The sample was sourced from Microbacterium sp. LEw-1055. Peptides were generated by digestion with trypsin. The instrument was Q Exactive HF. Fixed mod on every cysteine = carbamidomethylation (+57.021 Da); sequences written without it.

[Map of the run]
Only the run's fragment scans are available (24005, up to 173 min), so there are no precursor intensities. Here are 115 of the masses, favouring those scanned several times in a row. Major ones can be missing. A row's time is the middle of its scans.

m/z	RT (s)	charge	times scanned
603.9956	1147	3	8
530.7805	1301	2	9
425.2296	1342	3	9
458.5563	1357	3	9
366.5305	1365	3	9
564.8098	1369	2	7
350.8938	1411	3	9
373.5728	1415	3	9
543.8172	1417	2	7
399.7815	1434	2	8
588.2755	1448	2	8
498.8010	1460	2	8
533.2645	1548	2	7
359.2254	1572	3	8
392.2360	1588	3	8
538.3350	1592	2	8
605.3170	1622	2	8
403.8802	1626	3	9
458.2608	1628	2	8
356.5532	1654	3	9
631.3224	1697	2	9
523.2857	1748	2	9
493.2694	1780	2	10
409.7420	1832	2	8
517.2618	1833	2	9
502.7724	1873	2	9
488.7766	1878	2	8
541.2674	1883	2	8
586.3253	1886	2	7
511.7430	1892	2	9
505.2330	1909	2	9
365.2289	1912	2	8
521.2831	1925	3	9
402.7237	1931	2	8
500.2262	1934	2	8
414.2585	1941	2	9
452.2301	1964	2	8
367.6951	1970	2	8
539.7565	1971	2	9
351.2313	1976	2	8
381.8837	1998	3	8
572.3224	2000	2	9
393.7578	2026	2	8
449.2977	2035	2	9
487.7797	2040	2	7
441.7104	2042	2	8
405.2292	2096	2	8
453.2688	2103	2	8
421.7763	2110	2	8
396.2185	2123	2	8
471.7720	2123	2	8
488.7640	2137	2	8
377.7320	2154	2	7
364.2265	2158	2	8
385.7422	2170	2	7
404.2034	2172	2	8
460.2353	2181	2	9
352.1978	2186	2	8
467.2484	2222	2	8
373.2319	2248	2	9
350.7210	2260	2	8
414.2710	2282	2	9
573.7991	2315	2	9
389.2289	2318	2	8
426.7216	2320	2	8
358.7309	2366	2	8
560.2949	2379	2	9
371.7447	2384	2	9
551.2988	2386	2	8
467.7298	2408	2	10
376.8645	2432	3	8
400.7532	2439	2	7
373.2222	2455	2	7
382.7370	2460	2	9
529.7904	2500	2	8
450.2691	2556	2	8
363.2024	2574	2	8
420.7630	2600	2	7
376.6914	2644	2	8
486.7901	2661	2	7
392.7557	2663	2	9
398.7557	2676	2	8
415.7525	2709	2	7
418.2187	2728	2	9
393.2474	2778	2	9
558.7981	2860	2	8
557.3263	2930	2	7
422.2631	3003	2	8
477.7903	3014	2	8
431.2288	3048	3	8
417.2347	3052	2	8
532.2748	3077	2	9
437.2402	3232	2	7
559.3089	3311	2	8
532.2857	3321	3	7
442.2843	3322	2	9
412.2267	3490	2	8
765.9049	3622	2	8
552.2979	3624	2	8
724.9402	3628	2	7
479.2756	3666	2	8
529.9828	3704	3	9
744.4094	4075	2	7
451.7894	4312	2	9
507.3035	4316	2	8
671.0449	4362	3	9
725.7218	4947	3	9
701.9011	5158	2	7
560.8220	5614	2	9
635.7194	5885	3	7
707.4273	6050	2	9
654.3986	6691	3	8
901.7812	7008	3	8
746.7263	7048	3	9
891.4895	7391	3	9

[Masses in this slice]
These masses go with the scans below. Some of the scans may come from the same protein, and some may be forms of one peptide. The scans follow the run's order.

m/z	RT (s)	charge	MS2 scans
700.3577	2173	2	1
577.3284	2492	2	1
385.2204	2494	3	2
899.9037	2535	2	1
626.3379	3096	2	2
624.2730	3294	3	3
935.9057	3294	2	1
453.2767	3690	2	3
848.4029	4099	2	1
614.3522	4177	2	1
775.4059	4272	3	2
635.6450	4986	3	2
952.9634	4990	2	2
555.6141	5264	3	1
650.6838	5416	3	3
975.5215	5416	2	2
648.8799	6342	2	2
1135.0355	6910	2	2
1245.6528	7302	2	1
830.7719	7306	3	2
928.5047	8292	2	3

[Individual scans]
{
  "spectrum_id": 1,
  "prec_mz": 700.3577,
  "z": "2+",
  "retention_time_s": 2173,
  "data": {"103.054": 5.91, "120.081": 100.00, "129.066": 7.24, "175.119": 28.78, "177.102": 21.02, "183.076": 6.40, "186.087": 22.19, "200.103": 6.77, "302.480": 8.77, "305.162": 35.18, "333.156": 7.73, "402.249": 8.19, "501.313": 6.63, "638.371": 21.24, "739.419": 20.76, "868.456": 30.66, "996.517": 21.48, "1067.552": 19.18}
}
Possible identities:
- AGGFAQETHVNIR (almost certain, 99%)
Assigned peaks: Imm-F (120.081), b2 (129.066), y1 (175.119), b3 (186.087), int AQ (200.103), a4 (305.162), b4 (333.156), y3 (402.249), y4 (501.313), y5 (638.371), y6 (739.419), y7 (868.456), y8 (996.517), y9 (1067.552)

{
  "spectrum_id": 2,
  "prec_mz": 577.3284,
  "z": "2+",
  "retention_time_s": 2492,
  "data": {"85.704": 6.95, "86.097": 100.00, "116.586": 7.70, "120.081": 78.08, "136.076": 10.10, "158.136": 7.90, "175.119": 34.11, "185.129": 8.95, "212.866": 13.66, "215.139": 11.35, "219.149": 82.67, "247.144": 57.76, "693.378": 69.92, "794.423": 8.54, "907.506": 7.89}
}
Possible identities:
- FVLTPGGAVHR (highly likely, 90%)
Assigned peaks: Imm-L/I (86.097), Imm-F (120.081), y1 (175.119), int LT (215.139), a2 (219.149), b2 (247.144), y7 (693.378), y8 (794.423), y9 (907.506)

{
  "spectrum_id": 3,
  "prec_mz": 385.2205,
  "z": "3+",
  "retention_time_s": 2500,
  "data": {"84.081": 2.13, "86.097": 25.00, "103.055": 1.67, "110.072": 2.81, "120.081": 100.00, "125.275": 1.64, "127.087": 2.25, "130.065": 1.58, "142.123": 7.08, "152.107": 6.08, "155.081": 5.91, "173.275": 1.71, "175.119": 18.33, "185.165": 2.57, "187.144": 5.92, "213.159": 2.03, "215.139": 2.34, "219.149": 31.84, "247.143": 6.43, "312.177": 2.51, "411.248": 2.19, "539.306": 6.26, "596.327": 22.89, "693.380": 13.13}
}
Same neutral mass as scan 2, in a different charge state and at about the same time. The peaks in common include scan 2's b2, y1 and y7.
Possible identities:
- FVLTPGGAVHR (almost certain, 99%)
Assigned peaks: Imm-L/I (86.097), Imm-H (110.072), Imm-F (120.081), int PG-CO (127.087), int PG (155.081), y1 (175.119), int VL-CO (185.165), int LT-CO (187.144), int VL (213.159), int LT (215.139), a2 (219.149), b2 (247.143), y2 (312.177), y3 (411.248), y5 (539.306), y6 (596.327), y7 (693.380)

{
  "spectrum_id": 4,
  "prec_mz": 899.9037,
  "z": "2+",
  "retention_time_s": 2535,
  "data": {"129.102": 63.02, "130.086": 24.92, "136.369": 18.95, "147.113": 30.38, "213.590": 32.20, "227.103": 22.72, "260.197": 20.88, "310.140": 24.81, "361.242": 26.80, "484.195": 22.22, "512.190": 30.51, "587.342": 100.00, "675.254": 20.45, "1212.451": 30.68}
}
Possible identities:
- MGADHYYATSDPETLK (highly likely, 90%)
Assigned peaks: y1-H2O (129.102), y1-NH3 (130.086), y1 (147.113), int PE (227.103), y2 (260.197), y3 (361.242), a5 (484.195), b5 (512.190), y5 (587.342), b6 (675.254), b11 (1212.451)

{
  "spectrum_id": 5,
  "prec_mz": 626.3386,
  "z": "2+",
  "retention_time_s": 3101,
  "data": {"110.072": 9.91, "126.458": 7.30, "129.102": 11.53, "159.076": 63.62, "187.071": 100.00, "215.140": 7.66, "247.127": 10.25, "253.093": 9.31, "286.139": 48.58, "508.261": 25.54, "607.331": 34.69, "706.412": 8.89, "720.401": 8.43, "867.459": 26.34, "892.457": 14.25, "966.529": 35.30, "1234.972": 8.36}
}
Possible identities:
- DAVVVRHDLLD (almost certain, 99%)
Assigned peaks: Imm-H (110.072), a2 (159.076), b2 (187.071), y2 (247.127), int HD (253.093), b3 (286.139), int VRHD (508.261), y7 (867.459), b8 (892.457), y8 (966.529)

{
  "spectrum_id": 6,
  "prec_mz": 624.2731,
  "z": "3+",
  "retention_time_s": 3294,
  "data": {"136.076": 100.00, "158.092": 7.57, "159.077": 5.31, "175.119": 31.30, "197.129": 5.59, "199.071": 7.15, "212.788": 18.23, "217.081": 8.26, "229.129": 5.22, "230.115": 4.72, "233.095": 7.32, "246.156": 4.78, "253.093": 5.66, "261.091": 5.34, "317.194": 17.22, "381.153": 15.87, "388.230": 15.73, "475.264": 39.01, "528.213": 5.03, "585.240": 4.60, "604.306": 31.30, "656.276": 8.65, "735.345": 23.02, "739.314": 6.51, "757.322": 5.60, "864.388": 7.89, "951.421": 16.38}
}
Possible identities:
- AGHDFGATYSEMESAAAR (almost certain, 99%)
Assigned peaks: Imm-Y (136.076), y1-NH3 (158.092), int SA (159.077), y1 (175.119), int SE-H2O (199.071), int SE (217.081), y2-NH3 (229.129), int GAT (230.115), int EM-CO (233.095), y2 (246.156), int HD (253.093), int EM (261.091), y3 (317.194), b4 (381.153), y4 (388.230), y5 (475.264), b5 (528.213), b6 (585.240), y6 (604.306), b7 (656.276), y7 (735.345), b8-H2O (739.314), b8 (757.322), y8 (864.388), y9 (951.421)

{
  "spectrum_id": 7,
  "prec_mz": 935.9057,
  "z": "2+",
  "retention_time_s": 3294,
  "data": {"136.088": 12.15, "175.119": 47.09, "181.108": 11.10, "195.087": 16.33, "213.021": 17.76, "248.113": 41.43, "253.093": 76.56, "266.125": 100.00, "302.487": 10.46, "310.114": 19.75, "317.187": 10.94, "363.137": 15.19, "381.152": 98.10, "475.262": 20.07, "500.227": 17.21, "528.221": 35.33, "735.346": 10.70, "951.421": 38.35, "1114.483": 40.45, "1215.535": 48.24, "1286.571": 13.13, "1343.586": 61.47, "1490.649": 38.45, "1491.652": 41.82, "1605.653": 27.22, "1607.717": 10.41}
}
Same neutral mass as scan 6, at another charge and at about the same time. Recurring here: that scan's b4, b5, y1, y5, y7 and y9.
Possible identities:
- AGHDFGATYSEMESAAAR (almost certain, 99%)
Assigned peaks: y1 (175.119), int GH (195.087), b3-H2O (248.113), int HD (253.093), b3 (266.125), int GHD (310.114), b4-H2O (363.137), b4 (381.152), y5 (475.262), a5 (500.227), b5 (528.221), y7 (735.346), y9 (951.421), y10 (1114.483), y11 (1215.535), y12 (1286.571), y13 (1343.586), y14 (1490.649), y14 isotope (1491.652)

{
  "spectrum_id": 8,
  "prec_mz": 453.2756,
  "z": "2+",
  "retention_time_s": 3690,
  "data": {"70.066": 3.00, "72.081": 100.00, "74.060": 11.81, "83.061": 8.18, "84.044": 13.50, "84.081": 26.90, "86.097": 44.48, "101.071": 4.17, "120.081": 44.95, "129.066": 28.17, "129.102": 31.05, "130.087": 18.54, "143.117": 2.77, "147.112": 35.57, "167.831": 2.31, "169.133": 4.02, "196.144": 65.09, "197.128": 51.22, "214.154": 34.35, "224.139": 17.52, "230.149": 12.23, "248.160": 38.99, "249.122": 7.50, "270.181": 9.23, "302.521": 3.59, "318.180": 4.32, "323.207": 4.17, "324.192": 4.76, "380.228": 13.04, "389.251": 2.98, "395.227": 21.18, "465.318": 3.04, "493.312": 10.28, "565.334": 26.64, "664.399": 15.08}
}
Possible identities:
- QIVGLFTK (almost certain, 99%)
Assigned peaks: Imm-V (72.081), Imm-T (74.060), Imm-Q-NH3 (84.044), Imm-K-NH3 (84.081), Imm-L/I (86.097), a1 (101.071), Imm-F (120.081), y1-H2O (129.102), y1-NH3 (130.087), y1 (147.112), a2 (214.154), b2-H2O (224.139), y2-H2O (230.149), y2 (248.160), int FT (249.122), int IVG (270.181), int GLF (318.180), b3-H2O (323.207), b3-NH3 (324.192), b4-H2O (380.228), y7 2+ (389.251), y3 (395.227), b5-H2O (493.312), y5 (565.334), y6 (664.399)

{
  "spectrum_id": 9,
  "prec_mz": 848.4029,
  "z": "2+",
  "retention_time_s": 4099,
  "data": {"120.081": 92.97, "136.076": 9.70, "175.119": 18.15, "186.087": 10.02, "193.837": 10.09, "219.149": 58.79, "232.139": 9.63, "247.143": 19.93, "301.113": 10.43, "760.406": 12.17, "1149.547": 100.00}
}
Possible identities:
- VFGQDPYENSDVLGR (highly likely, 90%)
Assigned peaks: Imm-F (120.081), Imm-Y (136.076), y1 (175.119), int GQ (186.087), a2 (219.149), y2 (232.139), b2 (247.143), int GQD (301.113), y10 (1149.547)

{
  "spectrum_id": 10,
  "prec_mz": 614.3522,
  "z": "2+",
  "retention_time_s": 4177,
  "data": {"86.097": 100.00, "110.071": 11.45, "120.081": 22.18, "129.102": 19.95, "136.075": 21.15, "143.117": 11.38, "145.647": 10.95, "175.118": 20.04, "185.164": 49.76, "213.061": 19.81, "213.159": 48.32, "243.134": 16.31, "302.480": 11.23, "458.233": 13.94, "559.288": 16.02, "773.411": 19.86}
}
Possible identities:
- VLEITLTPEGR (almost certain, 99%)
Assigned peaks: Imm-L/I (86.097), y1 (175.118), a2 (185.164), b2 (213.159), int LE (243.134), y4 (458.233), y5 (559.288), y7 (773.411)

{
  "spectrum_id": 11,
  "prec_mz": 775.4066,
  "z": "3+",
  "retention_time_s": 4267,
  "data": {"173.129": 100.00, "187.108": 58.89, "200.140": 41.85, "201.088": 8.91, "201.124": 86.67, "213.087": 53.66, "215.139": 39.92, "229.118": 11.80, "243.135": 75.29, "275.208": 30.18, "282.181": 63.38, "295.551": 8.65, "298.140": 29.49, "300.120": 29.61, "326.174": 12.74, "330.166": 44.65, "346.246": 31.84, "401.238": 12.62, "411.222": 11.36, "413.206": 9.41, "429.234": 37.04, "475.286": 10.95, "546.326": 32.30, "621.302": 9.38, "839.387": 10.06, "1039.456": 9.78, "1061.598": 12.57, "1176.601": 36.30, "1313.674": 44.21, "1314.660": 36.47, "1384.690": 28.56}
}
Possible identities:
- VSIEVSPDLAHDTEATIAEAKK (highly likely, 90%)
Assigned peaks: b2 (187.108), y2 (275.208), b3-H2O (282.181), int SPD (300.120), int PDL (326.174), int SIE (330.166), y3 (346.246), a4 (401.238), b4-H2O (411.222), int EVSP (413.206), b4 (429.234), y4 (475.286), y5 (546.326), y10 (1061.598), y11 (1176.601), y12 (1313.674)

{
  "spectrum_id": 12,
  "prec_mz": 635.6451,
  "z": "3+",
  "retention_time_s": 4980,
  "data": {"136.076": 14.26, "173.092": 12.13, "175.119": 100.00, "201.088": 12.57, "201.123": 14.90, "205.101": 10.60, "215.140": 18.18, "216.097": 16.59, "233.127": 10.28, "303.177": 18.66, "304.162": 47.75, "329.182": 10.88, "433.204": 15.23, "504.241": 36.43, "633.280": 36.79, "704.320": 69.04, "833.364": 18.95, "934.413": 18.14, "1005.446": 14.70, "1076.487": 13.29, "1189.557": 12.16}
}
Possible identities:
- SSNVNTIIAATEAEAEER (almost certain, 99%)
Assigned peaks: int AT (173.092), y1 (175.119), int EA (201.088), int TI (215.140), int NT (216.097), y2 (304.162), int NTI (329.182), y3 (433.204), y4 (504.241), y5 (633.280), y6 (704.320), y7 (833.364), y8 (934.413), y9 (1005.446), y10 (1076.487), y11 (1189.557)

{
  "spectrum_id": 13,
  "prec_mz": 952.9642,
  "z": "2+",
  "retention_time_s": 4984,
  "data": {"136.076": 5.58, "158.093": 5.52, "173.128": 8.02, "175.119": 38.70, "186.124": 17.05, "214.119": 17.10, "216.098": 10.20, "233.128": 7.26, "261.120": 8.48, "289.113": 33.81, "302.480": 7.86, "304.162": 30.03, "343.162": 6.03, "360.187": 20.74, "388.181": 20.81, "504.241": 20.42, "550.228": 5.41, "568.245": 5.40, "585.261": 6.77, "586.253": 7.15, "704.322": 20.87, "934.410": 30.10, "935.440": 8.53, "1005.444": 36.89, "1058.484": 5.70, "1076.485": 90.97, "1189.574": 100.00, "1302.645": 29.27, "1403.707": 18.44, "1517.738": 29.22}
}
The same neutral mass as scan 12, in a different charge state and at about the same time. The peaks in common include that scan's y1, y2, y4, y6, y8, y9, y10 and y11.
Possible identities:
- SSNVNTIIAATEAEAEER (almost certain, 99%)
Assigned peaks: y1-NH3 (158.093), y1 (175.119), int NV-CO (186.124), int NV (214.119), int NT (216.098), a3 (261.120), b3 (289.113), y2 (304.162), a4 (360.187), b4 (388.181), y4 (504.241), b6-H2O (585.261), b6-NH3 (586.253), y6 (704.322), y8 (934.410), y9 (1005.444), y10-H2O (1058.484), y10 (1076.485), y11 (1189.574), y12 (1302.645), y13 (1403.707), y14 (1517.738)

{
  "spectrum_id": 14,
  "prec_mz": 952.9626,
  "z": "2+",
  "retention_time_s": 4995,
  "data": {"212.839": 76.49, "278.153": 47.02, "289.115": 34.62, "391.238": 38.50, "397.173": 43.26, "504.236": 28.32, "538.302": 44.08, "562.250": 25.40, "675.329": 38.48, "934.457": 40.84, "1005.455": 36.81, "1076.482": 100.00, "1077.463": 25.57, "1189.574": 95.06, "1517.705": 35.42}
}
Same neutral mass as scan 12, in a different charge state and at about the same time. The peaks in common include scan 12's y4, y9, y10 and y11.
Possible identities:
- SSNVNTIIAATEAEAEER (highly likely, 90%)
Assigned peaks: b3 (289.115), y4 (504.236), y9 (1005.455), y10 (1076.482), y11 (1189.574)

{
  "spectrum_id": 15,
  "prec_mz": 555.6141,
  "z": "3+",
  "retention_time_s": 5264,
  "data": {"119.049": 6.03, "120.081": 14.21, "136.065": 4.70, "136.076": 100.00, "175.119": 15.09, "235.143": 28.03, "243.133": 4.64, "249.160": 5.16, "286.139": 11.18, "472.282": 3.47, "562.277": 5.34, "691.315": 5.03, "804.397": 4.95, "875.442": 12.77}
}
Possible identities:
- YVDGILEALEYSHR (highly likely, 90%)
Assigned peaks: Imm-Y (136.076), y1 (175.119), a2 (235.143), int LE (243.133), int DGI (286.139), y4 (562.277), y5 (691.315), y6 (804.397), y7 (875.442)

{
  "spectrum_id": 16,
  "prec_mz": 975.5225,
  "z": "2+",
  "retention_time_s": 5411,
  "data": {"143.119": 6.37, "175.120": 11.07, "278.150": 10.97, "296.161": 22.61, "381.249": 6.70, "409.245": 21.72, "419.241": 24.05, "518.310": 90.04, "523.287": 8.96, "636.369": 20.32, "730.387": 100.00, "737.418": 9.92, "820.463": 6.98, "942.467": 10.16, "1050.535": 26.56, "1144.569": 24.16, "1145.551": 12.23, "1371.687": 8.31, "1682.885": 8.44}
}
Possible identities:
- VAPPTINITTPDPDVPFR (highly likely, 90%)
Assigned peaks: a2 (143.119), y1 (175.120), int PPT-H2O (278.150), int PPT (296.161), int PPTI (409.245), y3 (419.241), y4 (518.310), int PPTIN (523.287), int PPTINI (636.369), y6 (730.387), y8 (942.467), y10 (1144.569), y12 (1371.687), y15 (1682.885)

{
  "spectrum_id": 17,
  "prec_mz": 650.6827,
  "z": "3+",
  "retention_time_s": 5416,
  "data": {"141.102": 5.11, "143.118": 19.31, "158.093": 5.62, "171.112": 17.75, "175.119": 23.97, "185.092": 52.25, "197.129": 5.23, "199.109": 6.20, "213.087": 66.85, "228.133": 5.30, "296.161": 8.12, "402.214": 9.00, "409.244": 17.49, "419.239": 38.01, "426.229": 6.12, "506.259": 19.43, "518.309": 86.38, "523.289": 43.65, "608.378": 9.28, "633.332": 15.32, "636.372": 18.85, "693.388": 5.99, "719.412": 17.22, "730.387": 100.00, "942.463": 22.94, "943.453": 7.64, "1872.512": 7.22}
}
Same neutral mass as scan 16, in a different charge state and at about the same time. Shared peaks include that scan's y1, y3, y4, y6 and y8.
Possible identities:
- VAPPTINITTPDPDVPFR (highly likely, 90%)
Assigned peaks: a2 (143.118), y1-NH3 (158.093), b2 (171.112), y1 (175.119), int PD-CO (185.092), int VP (197.129), int PT (199.109), int PD (213.087), int IN (228.133), int PPT (296.161), y3-NH3 (402.214), int PPTI (409.244), y3 (419.239), y4 (518.309), int PPTIN (523.289), y5 (633.332), int PPTINI (636.372), b7 (693.388), y6 (730.387), y8 (942.463)

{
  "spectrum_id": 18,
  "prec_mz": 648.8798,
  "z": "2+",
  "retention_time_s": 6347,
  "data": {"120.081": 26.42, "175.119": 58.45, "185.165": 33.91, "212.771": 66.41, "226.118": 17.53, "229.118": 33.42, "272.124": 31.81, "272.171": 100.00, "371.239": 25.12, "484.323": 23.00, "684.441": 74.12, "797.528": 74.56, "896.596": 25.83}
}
Possible identities:
- GDVEVLSLLVPR (almost certain, 99%)
Assigned peaks: y1 (175.119), int VE (229.118), b3 (272.124), y2 (272.171), y3 (371.239), y4 (484.323), y6 (684.441), y7 (797.528), y8 (896.596)

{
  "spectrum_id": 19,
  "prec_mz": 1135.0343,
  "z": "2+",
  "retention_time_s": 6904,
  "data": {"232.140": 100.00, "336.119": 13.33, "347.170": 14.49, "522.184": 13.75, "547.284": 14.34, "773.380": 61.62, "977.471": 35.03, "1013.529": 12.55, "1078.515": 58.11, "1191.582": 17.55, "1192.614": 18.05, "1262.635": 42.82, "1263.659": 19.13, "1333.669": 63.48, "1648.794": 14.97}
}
Possible identities:
- DAGYDVTDVAAITGFPESLDGR (almost certain, 99%)
Assigned peaks: y2 (232.140), int GYD (336.119), y3 (347.170), b5 (522.184), y5 (547.284), y7 (773.380), y9 (977.471), y10 (1078.515), y11 (1191.582), y12 (1262.635), y13 (1333.669), y16 (1648.794)

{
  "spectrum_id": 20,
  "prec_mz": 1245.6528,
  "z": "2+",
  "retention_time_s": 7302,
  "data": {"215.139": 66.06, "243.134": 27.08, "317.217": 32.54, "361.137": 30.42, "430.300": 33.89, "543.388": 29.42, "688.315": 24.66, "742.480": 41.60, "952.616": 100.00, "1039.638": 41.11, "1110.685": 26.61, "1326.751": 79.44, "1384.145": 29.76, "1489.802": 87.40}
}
Possible identities:
- EIATGSDLDVYSEASPLGAAILGLK (highly likely, 90%)
Assigned peaks: a2 (215.139), b2 (243.134), y3 (317.217), int TGSD (361.137), y4 (430.300), y5 (543.388), y8 (742.480), y10 (952.616), y11 (1039.638), y12 (1110.685), y14 (1326.751), y15 (1489.802)

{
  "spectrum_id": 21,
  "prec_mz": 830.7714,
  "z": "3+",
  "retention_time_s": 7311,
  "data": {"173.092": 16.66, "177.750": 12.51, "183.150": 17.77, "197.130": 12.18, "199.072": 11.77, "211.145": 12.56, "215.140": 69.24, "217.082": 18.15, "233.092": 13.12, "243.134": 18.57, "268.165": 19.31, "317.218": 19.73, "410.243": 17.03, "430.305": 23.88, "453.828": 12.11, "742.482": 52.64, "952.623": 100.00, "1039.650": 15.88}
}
The same neutral mass as scan 20, in a different charge state and at about the same time. Recurring here: that scan's b2, y3, y4, y8, y10 and y11.
Possible identities:
- EIATGSDLDVYSEASPLGAAILGLK (highly likely, 90%)
Assigned peaks: int AT (173.092), int PL-CO (183.150), int SE-H2O (199.072), int PL (211.145), a2 (215.140), int SE (217.082), b2 (243.134), int PLG (268.165), y3 (317.218), int PLGAA (410.243), y4 (430.305), y8 (742.482), y10 (952.623), y11 (1039.650)

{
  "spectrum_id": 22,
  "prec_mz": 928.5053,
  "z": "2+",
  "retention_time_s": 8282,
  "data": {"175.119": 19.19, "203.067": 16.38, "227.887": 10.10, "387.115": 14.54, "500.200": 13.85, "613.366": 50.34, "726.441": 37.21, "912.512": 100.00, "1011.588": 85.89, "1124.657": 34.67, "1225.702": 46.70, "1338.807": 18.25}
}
Possible identities:
- SDDSLLTLVGEIPELVR (almost certain, 99%)
Assigned peaks: y1 (175.119), b2 (203.067), b4-H2O (387.115), b5-H2O (500.200), y5 (613.366), y6 (726.441), y8 (912.512), y9 (1011.588), y10 (1124.657), y11 (1225.702), y12 (1338.807)

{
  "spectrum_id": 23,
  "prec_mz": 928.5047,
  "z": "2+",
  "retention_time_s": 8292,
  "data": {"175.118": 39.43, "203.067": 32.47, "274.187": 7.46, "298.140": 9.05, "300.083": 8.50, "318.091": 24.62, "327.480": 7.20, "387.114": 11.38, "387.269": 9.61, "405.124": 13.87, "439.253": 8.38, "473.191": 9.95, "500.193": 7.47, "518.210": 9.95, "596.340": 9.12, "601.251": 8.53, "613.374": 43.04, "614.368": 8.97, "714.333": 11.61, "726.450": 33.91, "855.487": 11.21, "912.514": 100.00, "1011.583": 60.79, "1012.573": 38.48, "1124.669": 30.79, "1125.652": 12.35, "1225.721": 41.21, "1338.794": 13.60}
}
Same precursor as scan 22 and at about the same time. Recurring here: that scan's y1, y5, y6, y8, y9, y10, y11 and y12.
Possible identities:
- SDDSLLTLVGEIPELVR (almost certain, 99%)
Assigned peaks: y1 (175.118), b2 (203.067), y2 (274.187), b3-H2O (300.083), b3 (318.091), b4-H2O (387.114), y3 (387.269), b4 (405.124), int PELV (439.253), b5-H2O (500.193), b5 (518.210), y5-NH3 (596.340), y5 (613.374), b7-H2O (714.333), y6 (726.450), y7 (855.487), y8 (912.514), y9 (1011.583), y10 (1124.669), y11 (1225.721), y12 (1338.794)

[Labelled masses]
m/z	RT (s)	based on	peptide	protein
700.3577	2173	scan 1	AGGFAQETHVNIR	-
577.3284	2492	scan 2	FVLTPGGAVHR	-
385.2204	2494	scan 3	FVLTPGGAVHR	-
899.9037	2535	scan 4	MGADHYYATSDPETLK	-
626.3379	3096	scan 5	DAVVVRHDLLD	-
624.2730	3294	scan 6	AGHDFGATYSEMESAAAR	-
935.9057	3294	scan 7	AGHDFGATYSEMESAAAR	-
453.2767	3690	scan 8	QIVGLFTK	-
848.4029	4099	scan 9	VFGQDPYENSDVLGR	-
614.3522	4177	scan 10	VLEITLTPEGR	-
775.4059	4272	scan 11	VSIEVSPDLAHDTEATIAEAKK	-
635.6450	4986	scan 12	SSNVNTIIAATEAEAEER	-
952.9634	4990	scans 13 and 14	SSNVNTIIAATEAEAEER	-
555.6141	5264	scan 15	YVDGILEALEYSHR	non-specific serine/threonine protein kinase (A0A147F6A3)
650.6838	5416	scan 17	VAPPTINITTPDPDVPFR	-
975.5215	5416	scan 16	VAPPTINITTPDPDVPFR	-
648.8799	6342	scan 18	GDVEVLSLLVPR	-
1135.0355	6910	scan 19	DAGYDVTDVAAITGFPESLDGR	-
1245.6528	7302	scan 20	EIATGSDLDVYSEASPLGAAILGLK	-
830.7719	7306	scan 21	EIATGSDLDVYSEASPLGAAILGLK	-
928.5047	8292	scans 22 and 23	SDDSLLTLVGEIPELVR	-